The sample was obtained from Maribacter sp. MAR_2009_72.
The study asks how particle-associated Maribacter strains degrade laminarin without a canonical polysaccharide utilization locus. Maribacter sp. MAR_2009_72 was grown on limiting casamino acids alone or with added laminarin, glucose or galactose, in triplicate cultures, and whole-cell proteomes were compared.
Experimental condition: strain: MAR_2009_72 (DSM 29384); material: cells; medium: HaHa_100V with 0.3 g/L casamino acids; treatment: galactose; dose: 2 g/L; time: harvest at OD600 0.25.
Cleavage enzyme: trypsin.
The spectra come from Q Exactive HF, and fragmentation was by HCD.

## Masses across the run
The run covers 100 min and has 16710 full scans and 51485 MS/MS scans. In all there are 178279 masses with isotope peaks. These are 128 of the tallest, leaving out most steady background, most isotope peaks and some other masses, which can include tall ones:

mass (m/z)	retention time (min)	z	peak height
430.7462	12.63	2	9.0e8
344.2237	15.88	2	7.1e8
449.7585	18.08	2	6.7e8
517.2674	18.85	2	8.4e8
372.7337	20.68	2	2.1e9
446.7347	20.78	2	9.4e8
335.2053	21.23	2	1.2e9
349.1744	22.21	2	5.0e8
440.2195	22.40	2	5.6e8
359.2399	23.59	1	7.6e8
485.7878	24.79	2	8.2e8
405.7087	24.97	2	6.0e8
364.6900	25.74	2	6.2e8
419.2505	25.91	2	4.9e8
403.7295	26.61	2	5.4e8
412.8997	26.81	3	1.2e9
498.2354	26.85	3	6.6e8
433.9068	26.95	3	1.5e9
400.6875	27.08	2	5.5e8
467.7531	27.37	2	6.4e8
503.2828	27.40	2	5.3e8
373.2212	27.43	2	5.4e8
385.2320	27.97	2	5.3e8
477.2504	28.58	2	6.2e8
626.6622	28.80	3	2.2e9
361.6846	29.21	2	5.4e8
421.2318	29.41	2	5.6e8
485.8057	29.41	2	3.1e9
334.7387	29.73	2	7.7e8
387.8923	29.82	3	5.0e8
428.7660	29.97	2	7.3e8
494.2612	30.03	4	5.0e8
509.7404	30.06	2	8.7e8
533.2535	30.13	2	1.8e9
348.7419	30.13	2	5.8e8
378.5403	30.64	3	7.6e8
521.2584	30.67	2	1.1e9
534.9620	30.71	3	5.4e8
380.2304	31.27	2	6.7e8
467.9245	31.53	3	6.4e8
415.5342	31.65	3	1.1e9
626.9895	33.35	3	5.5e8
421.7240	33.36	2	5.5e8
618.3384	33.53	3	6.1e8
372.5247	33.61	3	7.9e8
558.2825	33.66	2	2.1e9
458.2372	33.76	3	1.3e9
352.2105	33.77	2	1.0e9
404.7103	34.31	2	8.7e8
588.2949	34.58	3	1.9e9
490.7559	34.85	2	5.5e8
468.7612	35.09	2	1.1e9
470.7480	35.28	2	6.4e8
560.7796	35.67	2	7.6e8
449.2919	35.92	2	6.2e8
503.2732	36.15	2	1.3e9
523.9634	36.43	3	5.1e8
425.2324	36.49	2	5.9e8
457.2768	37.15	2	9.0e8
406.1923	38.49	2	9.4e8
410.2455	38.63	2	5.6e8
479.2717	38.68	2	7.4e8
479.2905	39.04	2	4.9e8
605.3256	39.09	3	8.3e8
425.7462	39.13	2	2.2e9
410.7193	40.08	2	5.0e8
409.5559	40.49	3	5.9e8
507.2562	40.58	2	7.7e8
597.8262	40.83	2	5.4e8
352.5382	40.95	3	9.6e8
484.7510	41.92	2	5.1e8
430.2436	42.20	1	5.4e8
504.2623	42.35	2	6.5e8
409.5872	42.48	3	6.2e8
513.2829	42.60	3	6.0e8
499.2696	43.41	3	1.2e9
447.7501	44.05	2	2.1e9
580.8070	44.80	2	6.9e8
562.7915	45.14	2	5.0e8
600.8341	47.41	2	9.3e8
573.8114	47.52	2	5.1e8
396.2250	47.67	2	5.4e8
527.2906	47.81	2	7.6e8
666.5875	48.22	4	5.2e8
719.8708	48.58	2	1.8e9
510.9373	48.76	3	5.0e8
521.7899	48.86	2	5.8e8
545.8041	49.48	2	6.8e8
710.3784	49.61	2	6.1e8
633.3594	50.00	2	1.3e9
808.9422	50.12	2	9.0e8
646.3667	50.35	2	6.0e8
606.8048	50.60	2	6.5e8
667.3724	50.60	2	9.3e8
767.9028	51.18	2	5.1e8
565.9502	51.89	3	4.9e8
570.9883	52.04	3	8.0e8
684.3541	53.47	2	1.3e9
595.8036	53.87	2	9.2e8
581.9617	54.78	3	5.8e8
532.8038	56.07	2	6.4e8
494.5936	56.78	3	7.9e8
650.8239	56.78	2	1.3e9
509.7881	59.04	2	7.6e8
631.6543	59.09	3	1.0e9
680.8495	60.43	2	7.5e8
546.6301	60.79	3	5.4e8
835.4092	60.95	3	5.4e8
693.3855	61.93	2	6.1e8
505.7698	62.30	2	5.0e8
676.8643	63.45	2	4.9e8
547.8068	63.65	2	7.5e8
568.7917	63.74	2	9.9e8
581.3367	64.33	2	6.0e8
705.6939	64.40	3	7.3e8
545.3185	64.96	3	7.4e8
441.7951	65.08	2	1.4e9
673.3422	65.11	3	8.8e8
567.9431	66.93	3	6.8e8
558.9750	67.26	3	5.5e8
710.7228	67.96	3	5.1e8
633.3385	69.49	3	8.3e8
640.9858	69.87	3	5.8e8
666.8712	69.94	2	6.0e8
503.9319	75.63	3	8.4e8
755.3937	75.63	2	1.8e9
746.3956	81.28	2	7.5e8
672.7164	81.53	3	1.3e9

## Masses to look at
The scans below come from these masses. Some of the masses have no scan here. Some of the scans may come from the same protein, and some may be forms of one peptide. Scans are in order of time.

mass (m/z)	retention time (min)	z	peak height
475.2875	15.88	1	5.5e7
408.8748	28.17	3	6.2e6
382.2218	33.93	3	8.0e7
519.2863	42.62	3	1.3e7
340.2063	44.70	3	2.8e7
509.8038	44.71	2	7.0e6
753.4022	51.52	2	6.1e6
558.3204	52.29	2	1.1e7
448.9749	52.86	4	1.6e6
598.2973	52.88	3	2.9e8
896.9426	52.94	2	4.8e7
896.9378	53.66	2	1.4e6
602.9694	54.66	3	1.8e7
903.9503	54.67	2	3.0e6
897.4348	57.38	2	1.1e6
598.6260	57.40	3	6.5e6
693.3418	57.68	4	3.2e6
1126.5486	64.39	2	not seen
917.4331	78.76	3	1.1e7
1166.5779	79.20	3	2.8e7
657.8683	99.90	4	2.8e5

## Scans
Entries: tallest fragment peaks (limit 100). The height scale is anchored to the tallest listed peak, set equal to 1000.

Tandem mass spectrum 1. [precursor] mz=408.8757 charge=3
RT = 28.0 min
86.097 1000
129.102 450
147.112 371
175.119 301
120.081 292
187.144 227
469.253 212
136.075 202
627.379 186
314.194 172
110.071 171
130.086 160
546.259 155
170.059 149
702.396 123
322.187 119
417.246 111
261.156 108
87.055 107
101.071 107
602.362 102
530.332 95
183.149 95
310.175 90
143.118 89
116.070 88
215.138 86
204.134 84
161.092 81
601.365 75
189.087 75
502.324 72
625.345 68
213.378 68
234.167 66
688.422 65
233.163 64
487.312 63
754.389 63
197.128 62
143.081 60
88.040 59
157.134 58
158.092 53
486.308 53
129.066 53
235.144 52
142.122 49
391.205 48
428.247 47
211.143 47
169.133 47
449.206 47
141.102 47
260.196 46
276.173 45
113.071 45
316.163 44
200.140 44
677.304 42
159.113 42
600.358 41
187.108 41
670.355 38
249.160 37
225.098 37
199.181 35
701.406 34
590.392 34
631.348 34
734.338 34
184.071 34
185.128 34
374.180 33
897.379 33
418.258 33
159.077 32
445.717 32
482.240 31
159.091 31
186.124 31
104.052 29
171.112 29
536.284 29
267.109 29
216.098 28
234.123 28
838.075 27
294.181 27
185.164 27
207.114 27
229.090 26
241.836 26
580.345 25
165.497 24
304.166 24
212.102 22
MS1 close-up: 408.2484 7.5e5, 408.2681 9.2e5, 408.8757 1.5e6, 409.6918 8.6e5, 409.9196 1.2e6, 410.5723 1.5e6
Assigned peaks: y1 +K = 147.112, y2 +N = 261.156, y6 = 734.338, y7 +Y = 897.379, y7 2+ = 449.206, b2 +IT = 215.138, y1-H2O = 129.102, y1-NH3 = 130.086, b2-H2O = 197.128, a2 = 187.144, immonium L/I = 86.097, immonium N = 87.055, immonium D = 88.040, immonium Y = 136.075
Peptide matches:
1. ITLYDN[Deamidated]KDNK 0.25
2. ITLYDNKDN[Deamidated]K 0.10
3. anything else 0.65
Localization is not certain.

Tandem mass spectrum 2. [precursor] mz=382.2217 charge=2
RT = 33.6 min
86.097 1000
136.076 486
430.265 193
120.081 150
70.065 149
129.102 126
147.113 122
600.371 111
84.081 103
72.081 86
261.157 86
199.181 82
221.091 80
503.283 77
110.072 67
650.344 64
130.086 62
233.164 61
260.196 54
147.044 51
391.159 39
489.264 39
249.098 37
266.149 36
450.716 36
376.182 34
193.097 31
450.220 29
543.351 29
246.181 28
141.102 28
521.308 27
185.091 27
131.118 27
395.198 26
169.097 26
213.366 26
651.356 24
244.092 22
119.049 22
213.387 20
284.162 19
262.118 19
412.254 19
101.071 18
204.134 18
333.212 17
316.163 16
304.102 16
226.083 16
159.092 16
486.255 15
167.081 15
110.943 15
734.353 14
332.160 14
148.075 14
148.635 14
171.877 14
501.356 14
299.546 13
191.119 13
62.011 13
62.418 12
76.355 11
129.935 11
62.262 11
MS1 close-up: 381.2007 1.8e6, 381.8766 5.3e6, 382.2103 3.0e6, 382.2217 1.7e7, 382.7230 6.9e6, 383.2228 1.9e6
Assigned peaks: y1 +K = 147.113, y2 +V = 246.181, y3 +S = 333.212, y4 +P = 430.265, y5 +L = 543.351, y6 +G = 600.371, b2 +YG = 221.091, y1-H2O = 129.102, y1-NH3 = 130.086, y4-H2O = 412.254, b3-H2O = 316.163, a2 = 193.097, internal PS-H2O = 167.081, internal PS = 185.091, internal PSV-H2O = 266.149, internal PSV = 284.162, immonium P = 70.065, immonium V = 72.081, immonium K-NH3 = 84.081, immonium L/I = 86.097, immonium Y = 136.076
Peptide matches:
1. YGLPSVK 0.98

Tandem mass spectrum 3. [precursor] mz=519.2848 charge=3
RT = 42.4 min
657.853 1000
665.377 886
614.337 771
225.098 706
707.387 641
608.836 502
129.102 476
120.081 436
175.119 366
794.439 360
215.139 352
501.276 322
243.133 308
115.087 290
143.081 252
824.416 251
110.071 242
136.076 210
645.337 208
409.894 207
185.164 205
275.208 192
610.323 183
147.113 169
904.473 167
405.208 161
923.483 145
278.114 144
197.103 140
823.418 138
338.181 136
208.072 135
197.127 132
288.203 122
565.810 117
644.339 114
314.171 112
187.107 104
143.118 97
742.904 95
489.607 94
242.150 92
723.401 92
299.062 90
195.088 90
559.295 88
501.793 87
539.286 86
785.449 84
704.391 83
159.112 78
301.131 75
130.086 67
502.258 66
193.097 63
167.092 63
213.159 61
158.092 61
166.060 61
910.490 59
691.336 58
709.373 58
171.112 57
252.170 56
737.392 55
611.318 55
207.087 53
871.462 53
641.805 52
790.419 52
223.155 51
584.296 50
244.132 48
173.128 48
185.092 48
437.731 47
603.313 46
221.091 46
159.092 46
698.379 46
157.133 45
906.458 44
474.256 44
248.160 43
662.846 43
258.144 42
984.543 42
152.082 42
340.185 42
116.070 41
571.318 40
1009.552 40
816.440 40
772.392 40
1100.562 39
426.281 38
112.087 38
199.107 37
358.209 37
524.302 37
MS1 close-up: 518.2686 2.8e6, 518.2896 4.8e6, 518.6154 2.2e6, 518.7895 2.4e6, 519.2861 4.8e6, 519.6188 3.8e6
Assigned peaks: y1 +R = 175.119, y3 +TE = 405.208, y9 2+ = 565.810, y10 2+ +P = 614.337, y11 2+ +S = 657.853, y12 2+ +V = 707.387, y13 2+ +A = 742.904, b2 +AA = 143.081, b3 +V = 242.150, y1-NH3 = 158.092, y6-NH3 = 772.392, y7-NH3 = 871.462, y8-NH3 = 984.543, y12-H2O 2+ = 698.379, a2 = 115.087, internal AVS = 258.144, internal PEL = 340.185, immonium R-NH3 = 112.087
Peptide matches:
1. AAVSPELVIRDTER 0.99

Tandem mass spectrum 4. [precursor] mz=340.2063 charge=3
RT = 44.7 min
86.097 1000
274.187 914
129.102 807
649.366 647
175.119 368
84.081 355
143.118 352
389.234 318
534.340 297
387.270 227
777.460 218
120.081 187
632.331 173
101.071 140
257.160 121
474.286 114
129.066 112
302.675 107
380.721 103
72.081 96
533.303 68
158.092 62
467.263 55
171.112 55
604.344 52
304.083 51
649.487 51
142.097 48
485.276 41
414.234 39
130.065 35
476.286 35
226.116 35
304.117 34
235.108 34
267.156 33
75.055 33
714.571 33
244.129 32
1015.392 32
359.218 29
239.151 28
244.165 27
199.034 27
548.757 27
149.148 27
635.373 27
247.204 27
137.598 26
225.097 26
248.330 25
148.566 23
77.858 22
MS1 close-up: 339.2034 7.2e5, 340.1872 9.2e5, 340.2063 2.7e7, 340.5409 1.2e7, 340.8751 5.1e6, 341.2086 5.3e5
Assigned peaks: y1 +R = 175.119, y2 +V = 274.187, y2 2+ = 137.598, y3 +I = 387.270, y4 +F = 534.340, y5 +D = 649.366, y6 +K = 777.460, y6 2+ = 389.234, y8 2+ +GI = 474.286, b2 +AG = 129.066, b5 +IKD = 485.276, y1-NH3 = 158.092, y2-NH3 = 257.160, y6-NH3 2+ = 380.721, b5-H2O = 467.263, b8-NH3 2+ = 414.234, a2 = 101.071, internal GI-CO = 143.118, internal GI = 171.112, internal KD = 244.129, immonium V = 72.081, immonium K-NH3 = 84.081, immonium L/I = 86.097, immonium F = 120.081
Peptide matches:
1. AGIKDFIVR 0.99
From: Radical SAM/Cys-rich domain-containing protein (SAMN05192540_1192, A0A1H4L4P0, Maribacter dokdonensis)

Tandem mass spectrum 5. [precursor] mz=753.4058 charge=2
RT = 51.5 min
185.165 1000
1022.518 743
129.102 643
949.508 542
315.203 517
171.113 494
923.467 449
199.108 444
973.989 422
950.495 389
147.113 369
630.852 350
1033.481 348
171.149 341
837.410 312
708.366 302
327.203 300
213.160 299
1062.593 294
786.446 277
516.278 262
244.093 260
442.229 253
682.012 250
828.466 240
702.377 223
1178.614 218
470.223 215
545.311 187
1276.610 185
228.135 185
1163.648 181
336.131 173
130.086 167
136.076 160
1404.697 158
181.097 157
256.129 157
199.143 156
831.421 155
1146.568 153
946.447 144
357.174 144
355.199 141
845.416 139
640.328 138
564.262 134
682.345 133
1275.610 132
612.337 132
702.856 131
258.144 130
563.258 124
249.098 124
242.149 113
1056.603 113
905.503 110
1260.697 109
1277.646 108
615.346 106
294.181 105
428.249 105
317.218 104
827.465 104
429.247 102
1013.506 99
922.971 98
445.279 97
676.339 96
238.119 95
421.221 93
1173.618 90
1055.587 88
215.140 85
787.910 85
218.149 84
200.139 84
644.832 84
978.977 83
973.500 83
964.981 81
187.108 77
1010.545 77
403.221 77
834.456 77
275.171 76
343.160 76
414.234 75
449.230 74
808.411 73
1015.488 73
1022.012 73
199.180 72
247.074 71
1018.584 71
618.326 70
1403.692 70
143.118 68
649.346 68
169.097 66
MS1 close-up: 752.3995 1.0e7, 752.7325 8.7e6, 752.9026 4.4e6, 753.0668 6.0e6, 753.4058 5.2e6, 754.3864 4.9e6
Assigned peaks: y1 +K = 147.113, y2 +Q = 275.171, y5 +GNV = 545.311, y6 +Y = 708.366, y7 +E = 837.410, y8 +L = 950.495, y10 +DI = 1178.614, b2 +VV = 199.143, b3 +Q = 327.203, b4 +D = 442.229, y1-H2O = 129.102, y1-NH3 = 130.086, y2-NH3 = 258.144, y11-H2O 2+ = 644.832, a2 = 171.149, a4 = 414.234, immonium Y = 136.076
Peptide matches:
1. VVQDILEYGNVQK at M+1 0.99

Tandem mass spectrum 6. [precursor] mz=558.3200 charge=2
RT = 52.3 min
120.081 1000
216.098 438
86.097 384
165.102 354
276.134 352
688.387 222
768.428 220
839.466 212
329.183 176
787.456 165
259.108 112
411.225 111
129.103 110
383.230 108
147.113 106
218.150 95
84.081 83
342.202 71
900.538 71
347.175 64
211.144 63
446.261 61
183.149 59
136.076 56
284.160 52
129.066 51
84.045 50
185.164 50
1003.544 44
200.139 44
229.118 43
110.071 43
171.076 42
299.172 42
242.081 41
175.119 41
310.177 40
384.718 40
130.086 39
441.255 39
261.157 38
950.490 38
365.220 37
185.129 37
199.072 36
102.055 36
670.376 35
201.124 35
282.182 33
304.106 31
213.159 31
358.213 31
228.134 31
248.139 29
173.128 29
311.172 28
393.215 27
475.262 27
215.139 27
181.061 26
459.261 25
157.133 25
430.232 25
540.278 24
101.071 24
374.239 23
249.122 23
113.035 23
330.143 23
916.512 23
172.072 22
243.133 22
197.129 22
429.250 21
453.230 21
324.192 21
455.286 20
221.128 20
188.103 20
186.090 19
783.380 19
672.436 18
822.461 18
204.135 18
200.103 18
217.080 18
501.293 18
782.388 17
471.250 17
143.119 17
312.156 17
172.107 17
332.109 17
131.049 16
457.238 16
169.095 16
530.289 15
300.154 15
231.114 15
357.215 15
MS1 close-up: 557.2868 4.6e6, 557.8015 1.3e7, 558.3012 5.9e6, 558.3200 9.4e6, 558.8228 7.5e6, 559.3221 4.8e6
Assigned peaks: y1 +K = 147.113, y2 +A = 218.150, y4 +VE = 446.261, y6 +EI = 688.387, y7 +V = 787.456, y8 +L = 900.538, b2 +TN = 216.098, b3 +L = 329.183, b6 +VEI = 670.376, y1-H2O = 129.103, y1-NH3 = 130.086, y2-H2O = 200.139, y2-NH3 = 201.124, b2-NH3 = 199.072, b3-H2O = 311.172, b3-NH3 = 312.156, b4-NH3 = 411.225, a2 = 188.103, internal VEA = 300.154, internal LVE-H2O = 324.192, internal LVE = 342.202, internal LVEI = 455.286, immonium E-H2O = 84.045, immonium K-NH3 = 84.081, immonium L/I = 86.097, immonium E = 102.055
Peptide matches:
1. TNLVEIVEAK 0.99

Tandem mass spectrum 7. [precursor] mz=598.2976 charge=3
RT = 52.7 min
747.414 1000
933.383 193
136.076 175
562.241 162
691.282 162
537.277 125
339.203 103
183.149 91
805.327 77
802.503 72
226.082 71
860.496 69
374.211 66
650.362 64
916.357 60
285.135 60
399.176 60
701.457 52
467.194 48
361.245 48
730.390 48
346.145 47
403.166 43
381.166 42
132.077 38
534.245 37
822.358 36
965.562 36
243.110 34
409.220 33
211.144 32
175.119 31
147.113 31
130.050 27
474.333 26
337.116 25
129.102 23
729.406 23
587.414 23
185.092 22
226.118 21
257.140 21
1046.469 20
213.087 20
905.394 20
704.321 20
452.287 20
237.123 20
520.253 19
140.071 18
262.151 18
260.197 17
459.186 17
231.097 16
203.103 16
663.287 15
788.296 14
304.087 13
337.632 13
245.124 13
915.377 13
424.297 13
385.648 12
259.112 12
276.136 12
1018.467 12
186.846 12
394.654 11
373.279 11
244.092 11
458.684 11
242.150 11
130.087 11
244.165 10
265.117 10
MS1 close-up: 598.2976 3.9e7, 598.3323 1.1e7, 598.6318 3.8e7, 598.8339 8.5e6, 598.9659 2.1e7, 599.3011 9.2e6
Assigned peaks: y1 +R = 175.119, y2 +S = 262.151, y3 +F = 409.220, y4 +Q = 537.277, y5 +I = 650.362, y6 +P = 747.414, y6 2+ = 374.211, y7 +L = 860.496, b2 +HF = 285.135, b3 +N = 399.176, b4 +Y = 562.241, b5 +E = 691.282, b5 2+ = 346.145, b6 +N = 805.327, b6 2+ = 403.166, b7 +Q = 933.383, b7 2+ = 467.194, b8 +L = 1046.469, y2-NH3 = 245.124, y4-NH3 = 520.253, y6-H2O = 729.406, y6-NH3 = 730.390, b3-H2O = 381.166, b5-NH3 2+ = 337.632, b6-NH3 = 788.296, b6-NH3 2+ = 394.654, b7-H2O = 915.377, b7-NH3 = 916.357, b7-NH3 2+ = 458.684, a2 = 257.140, a4 = 534.245, a5 = 663.287, a7 = 905.394, a8 = 1018.467, internal LP-CO = 183.149, internal LP = 211.144, internal EN-H2O = 226.082, internal QL = 242.150, internal NQ = 243.110, internal EN = 244.092, internal QF = 276.136, internal QLP = 339.203, internal QLPI = 452.287, immonium Y = 136.076
Peptide matches:
1. HFNYENQLPIQFSR 0.99

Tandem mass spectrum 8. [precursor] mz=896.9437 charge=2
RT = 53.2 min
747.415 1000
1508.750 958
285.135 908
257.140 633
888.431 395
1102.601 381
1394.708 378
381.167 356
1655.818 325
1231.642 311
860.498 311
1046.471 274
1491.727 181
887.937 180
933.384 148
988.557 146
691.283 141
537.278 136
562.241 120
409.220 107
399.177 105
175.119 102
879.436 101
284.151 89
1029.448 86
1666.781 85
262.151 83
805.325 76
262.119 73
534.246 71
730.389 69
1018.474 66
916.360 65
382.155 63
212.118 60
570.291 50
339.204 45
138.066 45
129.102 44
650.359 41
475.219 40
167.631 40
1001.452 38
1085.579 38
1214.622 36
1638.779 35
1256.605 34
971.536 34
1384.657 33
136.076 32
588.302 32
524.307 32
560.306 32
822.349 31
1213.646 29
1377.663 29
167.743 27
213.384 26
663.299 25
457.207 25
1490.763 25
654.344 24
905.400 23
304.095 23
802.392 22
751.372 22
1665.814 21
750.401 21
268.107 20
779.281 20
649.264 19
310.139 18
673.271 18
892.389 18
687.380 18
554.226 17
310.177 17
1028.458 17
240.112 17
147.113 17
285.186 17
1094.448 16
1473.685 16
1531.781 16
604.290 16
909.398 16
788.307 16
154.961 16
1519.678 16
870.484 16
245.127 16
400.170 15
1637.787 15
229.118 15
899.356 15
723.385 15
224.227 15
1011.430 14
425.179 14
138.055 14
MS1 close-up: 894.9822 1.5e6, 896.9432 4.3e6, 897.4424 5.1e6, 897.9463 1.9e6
The same neutral mass as scan 7, at another charge and at about the same time. Recurring here: that scan's b8, y1, y2, y3, y4, y5, y6 and y7.
Assigned peaks: y1 +R = 175.119, y2 +S = 262.151, y3 +F = 409.220, y4 +Q = 537.278, y5 +I = 650.359, y6 +P = 747.415, y7 +L = 860.498, y8 +Q = 988.557, y9 +N = 1102.601, y10 +E = 1231.642, y11 +Y = 1394.708, y12 +N = 1508.750, y13 +F = 1655.818, b2 +HF = 285.135, b3 +N = 399.177, b4 +Y = 562.241, b5 +E = 691.283, b6 +N = 805.325, b7 +Q = 933.384, b8 +L = 1046.471, b10 +PI = 1256.605, b11 +Q = 1384.657, y2-NH3 = 245.127, y6-NH3 = 730.389, y8-NH3 = 971.536, y9-NH3 = 1085.579, y10-NH3 = 1214.622, y12-NH3 = 1491.727, y13-NH3 = 1638.779, b3-H2O = 381.167, b3-NH3 = 382.155, b5-H2O = 673.271, b6-NH3 = 788.307, b7-NH3 = 916.360, b8-H2O = 1028.458, b8-NH3 = 1029.448, a2 = 257.140, a4 = 534.246, a8 = 1018.474, prec-H2O 2+ = 887.937, prec-NH3 2+ = 888.431, internal FN = 262.119, internal QLP = 339.204, internal FNY = 425.179, internal FNYE = 554.226, immonium Y = 136.076
Peptide matches:
1. HFNYENQLPIQFSR 0.99

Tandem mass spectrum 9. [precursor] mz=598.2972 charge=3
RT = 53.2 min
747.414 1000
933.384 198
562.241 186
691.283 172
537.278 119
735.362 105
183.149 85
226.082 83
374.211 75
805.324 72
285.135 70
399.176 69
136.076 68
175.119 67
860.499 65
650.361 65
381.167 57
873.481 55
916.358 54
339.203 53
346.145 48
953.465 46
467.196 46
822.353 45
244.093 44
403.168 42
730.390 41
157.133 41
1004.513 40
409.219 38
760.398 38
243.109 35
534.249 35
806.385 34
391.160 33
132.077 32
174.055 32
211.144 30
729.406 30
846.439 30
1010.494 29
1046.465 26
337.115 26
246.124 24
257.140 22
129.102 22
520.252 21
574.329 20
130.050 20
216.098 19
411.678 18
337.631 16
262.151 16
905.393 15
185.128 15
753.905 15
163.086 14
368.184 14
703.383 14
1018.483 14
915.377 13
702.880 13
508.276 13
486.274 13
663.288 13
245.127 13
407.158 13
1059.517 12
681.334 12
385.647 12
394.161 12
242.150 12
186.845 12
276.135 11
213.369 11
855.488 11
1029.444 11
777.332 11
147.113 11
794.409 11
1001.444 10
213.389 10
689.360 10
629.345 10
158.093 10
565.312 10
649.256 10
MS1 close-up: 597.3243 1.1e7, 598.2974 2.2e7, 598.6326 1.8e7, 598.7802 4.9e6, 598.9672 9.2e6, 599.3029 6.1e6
The same precursor as scan 7. Shared peaks include that scan's y1, y2, y3, y4, y5, y6, y6 2+ and y7.
Assigned peaks: y1 +R = 175.119, y2 +S = 262.151, y3 +F = 409.219, y4 +Q = 537.278, y5 +I = 650.361, y6 +P = 747.414, y6 2+ = 374.211, y7 +L = 860.499, b2 +HF = 285.135, b3 +N = 399.176, b4 +Y = 562.241, b5 +E = 691.283, b5 2+ = 346.145, b6 +N = 805.324, b6 2+ = 403.168, b7 +Q = 933.384, b7 2+ = 467.196, b8 +L = 1046.465, y1-NH3 = 158.093, y2-NH3 = 245.127, y4-NH3 = 520.252, y6-H2O = 729.406, y6-NH3 = 730.390, y8-NH3 2+ = 486.274, b3-H2O = 381.167, b5-NH3 2+ = 337.631, b6-H2O 2+ = 394.161, b7-H2O = 915.377, b7-NH3 = 916.358, b8-NH3 = 1029.444, a2 = 257.140, a4 = 534.249, a5 = 663.288, a6 = 777.332, a7 = 905.393, internal LP-CO = 183.149, internal LP = 211.144, internal EN-CO = 216.098, internal EN-H2O = 226.082, internal QL = 242.150, internal NQ = 243.109, internal EN = 244.093, internal QF = 276.135, internal QLP = 339.203, internal NYE = 407.158, immonium Y = 136.076
Peptide matches:
1. HFNYENQLPIQFSR 0.99

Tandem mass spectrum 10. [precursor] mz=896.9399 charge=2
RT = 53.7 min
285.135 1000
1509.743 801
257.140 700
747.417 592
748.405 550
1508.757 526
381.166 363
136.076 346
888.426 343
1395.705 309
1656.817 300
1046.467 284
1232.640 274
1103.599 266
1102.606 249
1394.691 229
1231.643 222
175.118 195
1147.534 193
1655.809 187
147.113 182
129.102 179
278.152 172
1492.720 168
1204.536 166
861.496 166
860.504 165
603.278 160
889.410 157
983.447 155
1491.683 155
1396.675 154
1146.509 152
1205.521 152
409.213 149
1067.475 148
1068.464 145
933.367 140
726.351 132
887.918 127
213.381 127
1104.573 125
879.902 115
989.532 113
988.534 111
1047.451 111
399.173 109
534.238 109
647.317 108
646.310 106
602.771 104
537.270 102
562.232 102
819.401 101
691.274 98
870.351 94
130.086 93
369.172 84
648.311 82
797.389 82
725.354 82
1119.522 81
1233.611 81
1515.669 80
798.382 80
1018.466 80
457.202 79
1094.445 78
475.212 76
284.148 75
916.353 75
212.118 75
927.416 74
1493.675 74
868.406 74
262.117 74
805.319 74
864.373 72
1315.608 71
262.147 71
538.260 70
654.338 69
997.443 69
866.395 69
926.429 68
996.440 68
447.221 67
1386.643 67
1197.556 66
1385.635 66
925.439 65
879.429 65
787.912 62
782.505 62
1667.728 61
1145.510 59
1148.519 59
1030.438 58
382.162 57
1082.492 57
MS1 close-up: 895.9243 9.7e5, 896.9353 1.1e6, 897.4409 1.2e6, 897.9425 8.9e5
Same neutral mass as scan 9, in a different charge state. Shared peaks include scan 9's b7, b8, y1, y2, y3, y4, y6 and y7.
Assigned peaks: y1 +R = 175.118, y2 +S = 262.147, y3 +F = 409.213, y4 +Q = 537.270, y6 +PI = 747.417, y7 +L = 860.504, y8 +Q = 988.534, y9 +N = 1102.606, y10 +E = 1231.643, y11 +Y = 1394.691, y12 +N = 1508.757, y13 +F = 1655.809, b2 +HF = 285.135, b3 +N = 399.173, b4 +Y = 562.232, b5 +E = 691.274, b6 +N = 805.319, b7 +Q = 933.367, b8 +L = 1046.467, y12-NH3 = 1491.683, y13-H2O 2+ = 819.401, b3-H2O = 381.166, b7-NH3 = 916.353, a2 = 257.140, a4 = 534.238, a8 = 1018.466, prec-H2O 2+ = 887.918, prec-NH3 2+ = 888.426, internal FN = 262.117, immonium Y = 136.076, y8 iso1 = 989.532, y10 iso1 = 1232.640, y11 iso1 = 1395.705, y13 iso1 = 1656.817
Peptide matches:
1. HFNYENQLPIQFSR 0.99

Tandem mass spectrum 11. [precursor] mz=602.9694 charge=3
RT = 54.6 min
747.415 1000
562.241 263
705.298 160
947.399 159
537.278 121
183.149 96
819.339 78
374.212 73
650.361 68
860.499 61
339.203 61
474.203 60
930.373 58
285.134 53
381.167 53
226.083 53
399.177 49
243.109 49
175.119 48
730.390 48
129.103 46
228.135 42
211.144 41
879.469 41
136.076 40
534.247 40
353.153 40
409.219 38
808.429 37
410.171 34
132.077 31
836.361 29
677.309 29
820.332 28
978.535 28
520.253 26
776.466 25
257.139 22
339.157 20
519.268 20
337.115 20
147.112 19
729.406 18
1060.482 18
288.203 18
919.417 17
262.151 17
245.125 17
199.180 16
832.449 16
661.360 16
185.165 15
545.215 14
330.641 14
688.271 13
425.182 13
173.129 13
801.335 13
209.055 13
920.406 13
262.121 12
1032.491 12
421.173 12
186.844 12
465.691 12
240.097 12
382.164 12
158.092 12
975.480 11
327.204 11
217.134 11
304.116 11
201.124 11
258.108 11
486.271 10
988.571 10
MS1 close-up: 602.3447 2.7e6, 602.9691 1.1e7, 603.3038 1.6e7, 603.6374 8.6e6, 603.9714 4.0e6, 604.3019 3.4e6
Relative to scan 8, this peptide measures about 14.01 Da heavier. Shared peaks include that scan's b4, y1, y2, y3, y4, y5, y6 and y7. Shifted by that mass: scan 8's b5 to 705.298, b6 to 819.339, b7 to 947.399, b8 to 1060.482.
Assigned peaks: y1 +R = 175.119, y2 +S = 262.151, y3 +F = 409.219, y4 +Q = 537.278, y5 +I = 650.361, y6 +P = 747.415, y6 2+ = 374.212, y7 +L = 860.499, b2 +HF = 285.134, b3 +N = 399.177, b4 +Y = 562.241, b5 +E[Methyl] = 705.298, b5 2+ = 353.153, b6 +N = 819.339, b6 2+ = 410.171, b7 +Q = 947.399, b7 2+ = 474.203, b8 +L = 1060.482, y1-NH3 = 158.092, y2-NH3 = 245.125, y4-H2O = 519.268, y4-NH3 = 520.253, y6-H2O = 729.406, y6-NH3 = 730.390, y8-NH3 2+ = 486.271, b3-H2O = 381.167, b4-NH3 = 545.215, b5-NH3 = 688.271, b6-H2O = 801.335, b7-NH3 = 930.373, b7-NH3 2+ = 465.691, a2 = 257.139, a4 = 534.247, a8 = 1032.491, internal LP-CO = 183.149, internal LP = 211.144, internal E[Methyl]N-H2O = 240.097, internal NQ = 243.109, internal E[Methyl]N = 258.108, internal FN = 262.121, internal QLP = 339.203, internal NYE[Methyl] = 421.173, internal FNY = 425.182, immonium Y = 136.076
Peptide matches:
1. HFNYE[Methyl]NQLPIQFSR 0.90

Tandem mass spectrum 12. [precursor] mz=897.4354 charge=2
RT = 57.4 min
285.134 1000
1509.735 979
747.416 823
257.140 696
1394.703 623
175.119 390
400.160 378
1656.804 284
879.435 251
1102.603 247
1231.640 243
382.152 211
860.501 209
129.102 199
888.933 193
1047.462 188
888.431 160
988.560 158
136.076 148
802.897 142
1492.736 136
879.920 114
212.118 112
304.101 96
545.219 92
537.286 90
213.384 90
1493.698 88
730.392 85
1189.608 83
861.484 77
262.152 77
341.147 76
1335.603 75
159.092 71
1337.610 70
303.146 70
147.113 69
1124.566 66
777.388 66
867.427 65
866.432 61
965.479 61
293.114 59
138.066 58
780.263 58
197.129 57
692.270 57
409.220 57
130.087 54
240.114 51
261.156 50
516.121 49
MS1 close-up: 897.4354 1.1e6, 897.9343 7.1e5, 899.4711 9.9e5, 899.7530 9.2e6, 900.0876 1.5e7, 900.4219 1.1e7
Relative to scan 8, this peptide measures about 0.98 Da heavier. The peaks in common include that scan's y3, y4, y6, y7, y8, y9, y10 and y11. Shifted by that mass: that scan's b3 to 400.160, b5 to 692.270, b8 to 1047.462, y12 to 1509.735, y13 to 1656.804.
Assigned peaks: y1 +R = 175.119, y2 +S = 262.152, y3 +F = 409.220, y4 +Q = 537.286, y6 +PI = 747.416, y7 +L = 860.501, y8 +Q = 988.560, y9 +N = 1102.603, y10 +E = 1231.640, y11 +Y = 1394.703, y12 +N[Deamidated] = 1509.735, y13 +F = 1656.804, b2 +HF = 285.134, b3 +N[Deamidated] = 400.160, b5 +YE = 692.270, b8 +NQL = 1047.462, y6-NH3 = 730.392, b3-H2O = 382.152, b4-H2O = 545.219, a2 = 257.140, prec-H2O 2+ = 888.431, prec-NH3 2+ = 888.933, internal YE = 293.114, immonium Y = 136.076
Peptide matches:
1. HFN[Deamidated]YENQLPIQFSR 0.99

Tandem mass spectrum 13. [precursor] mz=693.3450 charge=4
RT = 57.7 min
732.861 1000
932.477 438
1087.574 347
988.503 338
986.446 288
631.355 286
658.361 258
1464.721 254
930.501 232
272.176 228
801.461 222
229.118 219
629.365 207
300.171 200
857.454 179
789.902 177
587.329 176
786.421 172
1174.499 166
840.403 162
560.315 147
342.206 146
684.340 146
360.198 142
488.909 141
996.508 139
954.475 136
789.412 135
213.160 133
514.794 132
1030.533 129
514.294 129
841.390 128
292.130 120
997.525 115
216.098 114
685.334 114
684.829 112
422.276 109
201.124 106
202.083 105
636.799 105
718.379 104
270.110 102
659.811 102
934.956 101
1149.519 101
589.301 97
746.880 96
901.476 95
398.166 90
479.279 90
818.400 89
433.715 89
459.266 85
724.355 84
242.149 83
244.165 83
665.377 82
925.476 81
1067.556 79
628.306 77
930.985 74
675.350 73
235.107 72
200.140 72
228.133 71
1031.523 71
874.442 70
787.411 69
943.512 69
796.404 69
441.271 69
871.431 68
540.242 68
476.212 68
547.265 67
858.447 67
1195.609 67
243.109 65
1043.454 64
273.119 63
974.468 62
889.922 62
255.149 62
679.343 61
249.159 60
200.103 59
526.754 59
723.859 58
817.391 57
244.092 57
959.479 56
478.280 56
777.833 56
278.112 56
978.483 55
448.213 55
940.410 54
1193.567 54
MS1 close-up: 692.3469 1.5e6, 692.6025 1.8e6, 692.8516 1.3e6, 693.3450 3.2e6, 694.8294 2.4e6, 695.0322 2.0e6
Assigned peaks: y3 +FKK = 422.276, y7 = 925.476, y8 +A = 996.508, y9 +A = 1067.556, y10 +Q = 1195.609, y12 2+ +GD = 684.340, y13 +P = 1464.721, y13 2+ = 732.861, y13 3+ = 488.909, y14 2+ +L = 789.412, y17 2+ +GAY = 934.956, y18 2+ +S = 978.483, b2 +LD = 229.118, b3 +L = 342.206, b4 +V = 441.271, b6 +YN = 718.379, b9 +PSG = 959.479, b10 +A = 1030.533, b11 +Y = 1193.567, y10-H2O 2+ = 589.301, y13-H2O 2+ = 723.859, y13-NH3 2+ = 724.355, a2 = 201.124, internal SGA = 216.098, internal PGD = 270.110, internal GAY = 292.130, internal PGDQ = 398.166, internal PSGAY = 476.212, internal PGDQAA = 540.242
Peptide matches:
1. LDLVYNPSGAYLPGDQAAMEKDFKK 0.90
From: Radical SAM/Cys-rich domain-containing protein (SAMN05192540_1192, A0A1H4L4P0, Maribacter dokdonensis)

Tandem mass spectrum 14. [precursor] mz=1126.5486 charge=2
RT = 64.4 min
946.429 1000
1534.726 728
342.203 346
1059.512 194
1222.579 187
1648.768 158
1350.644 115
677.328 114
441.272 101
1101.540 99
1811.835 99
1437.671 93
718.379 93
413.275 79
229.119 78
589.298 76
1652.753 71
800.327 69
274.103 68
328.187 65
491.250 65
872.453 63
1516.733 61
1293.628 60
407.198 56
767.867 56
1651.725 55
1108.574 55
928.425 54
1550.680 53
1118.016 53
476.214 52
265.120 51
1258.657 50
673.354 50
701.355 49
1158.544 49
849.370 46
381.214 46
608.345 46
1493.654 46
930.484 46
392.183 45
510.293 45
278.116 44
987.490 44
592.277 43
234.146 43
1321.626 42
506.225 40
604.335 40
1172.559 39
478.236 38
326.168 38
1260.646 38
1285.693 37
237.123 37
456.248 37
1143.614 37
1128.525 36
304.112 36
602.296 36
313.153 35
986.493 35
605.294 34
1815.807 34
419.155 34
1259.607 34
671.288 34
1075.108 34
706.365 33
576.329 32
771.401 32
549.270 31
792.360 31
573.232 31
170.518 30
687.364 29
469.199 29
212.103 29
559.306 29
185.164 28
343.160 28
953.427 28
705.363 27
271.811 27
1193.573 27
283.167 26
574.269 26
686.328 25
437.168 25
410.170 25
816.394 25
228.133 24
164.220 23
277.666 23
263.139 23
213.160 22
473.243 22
Compared with scan 13, this peptide measures about 518.27 Da lighter. Recurring here: that scan's b2, b3, b4, b6 and b11. Shifted by that mass: scan 13's y7 to 407.198 (y3 here), y8 to 478.236 (y4 here), y10 to 677.328 (y6 here).
Assigned peaks: y3 +MEK = 407.198, y4 +A = 478.236, y5 +A = 549.270, y6 +Q = 677.328, y7 +D = 792.360, y8 +G = 849.370, y9 +P = 946.429, y10 +L = 1059.512, y11 +Y = 1222.579, y12 +A = 1293.628, y13 +G = 1350.644, y14 +S = 1437.671, y15 +P = 1534.726, y15 2+ = 767.867, y16 +N = 1648.768, y17 +Y = 1811.835, b2 +LD = 229.119, b3 +L = 342.203, b4 +V = 441.272, b5 +Y = 604.335, b6 +N = 718.379, b11 = 1193.573, y9-H2O = 928.425, b6-NH3 = 701.355, a4 = 413.275, internal LV-CO = 185.164, internal NP = 212.103, internal LV = 213.160, internal VY = 263.139, internal YN = 278.116, internal PSGA = 313.153, internal DLV = 328.187, internal PSGAY = 476.214, internal DLVY = 491.250, internal PSGAYL = 589.298
Peptide matches:
1. LDLVYNPSGAYLPGDQAAMEK 0.99
From: Radical SAM/Cys-rich domain-containing protein (SAMN05192540_1192, A0A1H4L4P0, Maribacter dokdonensis)

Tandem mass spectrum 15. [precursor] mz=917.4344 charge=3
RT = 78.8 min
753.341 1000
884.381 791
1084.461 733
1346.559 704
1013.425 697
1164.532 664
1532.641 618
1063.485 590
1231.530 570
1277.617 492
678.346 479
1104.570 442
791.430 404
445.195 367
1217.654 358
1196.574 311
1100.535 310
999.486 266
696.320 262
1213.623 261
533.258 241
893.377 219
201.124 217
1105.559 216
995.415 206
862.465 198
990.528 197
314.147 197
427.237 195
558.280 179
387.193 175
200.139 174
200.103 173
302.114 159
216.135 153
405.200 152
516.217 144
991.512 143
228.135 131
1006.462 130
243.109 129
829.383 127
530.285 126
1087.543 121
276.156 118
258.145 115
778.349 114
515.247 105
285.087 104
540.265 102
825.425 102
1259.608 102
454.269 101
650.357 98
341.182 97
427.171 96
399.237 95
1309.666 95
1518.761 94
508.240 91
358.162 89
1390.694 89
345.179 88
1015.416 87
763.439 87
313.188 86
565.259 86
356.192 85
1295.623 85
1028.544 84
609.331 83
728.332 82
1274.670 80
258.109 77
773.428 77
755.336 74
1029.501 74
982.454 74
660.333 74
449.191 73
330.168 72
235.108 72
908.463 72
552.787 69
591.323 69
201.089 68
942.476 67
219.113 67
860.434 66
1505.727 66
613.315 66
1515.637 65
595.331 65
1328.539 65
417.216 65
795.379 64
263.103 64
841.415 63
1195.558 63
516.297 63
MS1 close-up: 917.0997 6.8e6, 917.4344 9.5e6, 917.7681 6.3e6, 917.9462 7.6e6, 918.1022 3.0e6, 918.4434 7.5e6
Assigned peaks: y2 +EK = 276.156, y3 +E = 405.200, y4 +Q = 533.258, y5 +Y = 696.320, y6 +G = 753.341, y7 +M = 884.381, y8 +E = 1013.425, y9 +A = 1084.461, y10 +F = 1231.530, y11 +D = 1346.559, y12 +W = 1532.641, b2 +SK = 216.135, b3 +E = 345.179, b4 +Y = 508.240, b5 +G = 565.259, b6 +I = 678.346, b7 +I = 791.430, b8 +A = 862.465, b9 +Q = 990.528, b10 +N = 1104.570, b10 2+ = 552.787, b11 +I = 1217.654, b11 2+ = 609.331, b13 +WD = 1518.761, y2-H2O = 258.145, y4-H2O = 515.247, y8-H2O = 995.415, y11-H2O = 1328.539, b6-H2O = 660.333, b10-NH3 = 1087.543, b20-NH3 2+ = 1164.532, a7 = 763.439, internal AQ = 200.103, internal NI-CO = 200.139, internal AE = 201.089, internal FA = 219.113, internal NI = 228.135, internal DF-CO = 235.108, internal QN = 243.109, internal QE = 258.109, internal DF = 263.103, internal WD = 302.114, internal IAQ = 313.188, internal AQN = 314.147, internal QNI = 356.192
Peptide matches:
1. SKEYGIIAQNIWDFAEMGYQEEK at M+1 0.99

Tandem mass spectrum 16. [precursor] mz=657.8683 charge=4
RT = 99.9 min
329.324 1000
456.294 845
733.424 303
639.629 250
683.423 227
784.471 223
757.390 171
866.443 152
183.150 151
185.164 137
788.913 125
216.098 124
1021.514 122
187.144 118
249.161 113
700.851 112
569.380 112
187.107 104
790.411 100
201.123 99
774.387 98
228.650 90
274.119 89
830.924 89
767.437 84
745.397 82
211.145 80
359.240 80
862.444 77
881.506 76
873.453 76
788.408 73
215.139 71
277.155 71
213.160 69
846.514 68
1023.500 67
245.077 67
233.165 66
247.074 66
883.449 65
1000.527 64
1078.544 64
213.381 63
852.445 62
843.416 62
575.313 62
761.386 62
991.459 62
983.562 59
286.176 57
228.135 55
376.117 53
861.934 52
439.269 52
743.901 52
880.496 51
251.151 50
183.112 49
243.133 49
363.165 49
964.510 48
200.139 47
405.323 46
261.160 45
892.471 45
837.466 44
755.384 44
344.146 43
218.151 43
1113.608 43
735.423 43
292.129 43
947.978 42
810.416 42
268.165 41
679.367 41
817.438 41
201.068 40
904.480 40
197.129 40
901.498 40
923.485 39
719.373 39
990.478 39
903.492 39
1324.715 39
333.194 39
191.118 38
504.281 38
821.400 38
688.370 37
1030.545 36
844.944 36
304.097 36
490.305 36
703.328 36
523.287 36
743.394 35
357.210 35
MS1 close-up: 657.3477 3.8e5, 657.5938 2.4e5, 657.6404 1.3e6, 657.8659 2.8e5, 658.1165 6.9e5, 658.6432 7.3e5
Assigned peaks: y3 +IAR = 359.240, y4 +P = 456.294, y4 2+ = 228.650, y5 +L = 569.380, y6 +N = 683.423, y7 +T = 784.471, b7 = 761.386, b12 2+ = 700.851, b13 2+ +L = 757.390, b14 2+ +F = 830.924, b15 2+ +A = 866.443, b18 2+ +ITN = 1030.545, y4-NH3 = 439.269, y7-NH3 = 767.437, b17-H2O 2+ = 964.510, b18-H2O 2+ = 1021.514, b19-NH3 2+ = 1078.544, internal AIT-H2O = 268.165, internal AIT = 286.176
Peptide matches:
1. ALKEDFGIQFHNLFAITNLPIAR 0.90
From: a variant or close relative of Radical SAM/Cys-rich domain-containing protein (SAMN05192540_1192, A0A1H4L4P0, Maribacter dokdonensis)

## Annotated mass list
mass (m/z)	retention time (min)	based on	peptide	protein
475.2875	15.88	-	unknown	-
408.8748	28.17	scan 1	ITLYDN[Deamidated]KDNK (only a guess)	-
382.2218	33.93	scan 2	YGLPSVK	-
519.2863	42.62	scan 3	AAVSPELVIRDTER	-
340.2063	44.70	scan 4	AGIKDFIVR	Radical SAM/Cys-rich domain-containing protein (A0A1H4L4P0)
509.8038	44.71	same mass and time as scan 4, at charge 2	AGIKDFIVR	Radical SAM/Cys-rich domain-containing protein (A0A1H4L4P0)
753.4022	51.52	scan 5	VVQDILEYGNVQK at M+1	-
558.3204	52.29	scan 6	TNLVEIVEAK	-
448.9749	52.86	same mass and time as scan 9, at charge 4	HFNYENQLPIQFSR	-
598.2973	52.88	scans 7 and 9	HFNYENQLPIQFSR	-
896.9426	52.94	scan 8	HFNYENQLPIQFSR	-
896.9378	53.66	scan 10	HFNYENQLPIQFSR	-
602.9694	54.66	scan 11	HFNYE[Methyl]NQLPIQFSR	-
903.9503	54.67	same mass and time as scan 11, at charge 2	HFNYE[Methyl]NQLPIQFSR	-
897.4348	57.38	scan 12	HFN[Deamidated]YENQLPIQFSR	-
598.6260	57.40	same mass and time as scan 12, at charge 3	HFN[Deamidated]YENQLPIQFSR	-
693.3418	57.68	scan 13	LDLVYNPSGAYLPGDQAAMEKDFKK	Radical SAM/Cys-rich domain-containing protein (A0A1H4L4P0)
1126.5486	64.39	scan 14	LDLVYNPSGAYLPGDQAAMEK	Radical SAM/Cys-rich domain-containing protein (A0A1H4L4P0)
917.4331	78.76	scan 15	SKEYGIIAQNIWDFAEMGYQEEK at M+1	-
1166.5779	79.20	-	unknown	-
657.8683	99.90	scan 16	ALKEDFGIQFHNLFAITNLPIAR	a variant or close relative of Radical SAM/Cys-rich domain-containing protein (A0A1H4L4P0)

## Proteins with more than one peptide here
- Scans 4, 13, 14 and 16: 4 peptides of Radical SAM/Cys-rich domain-containing protein (SAMN05192540_1192, A0A1H4L4P0, Maribacter dokdonensis) or of its close relatives.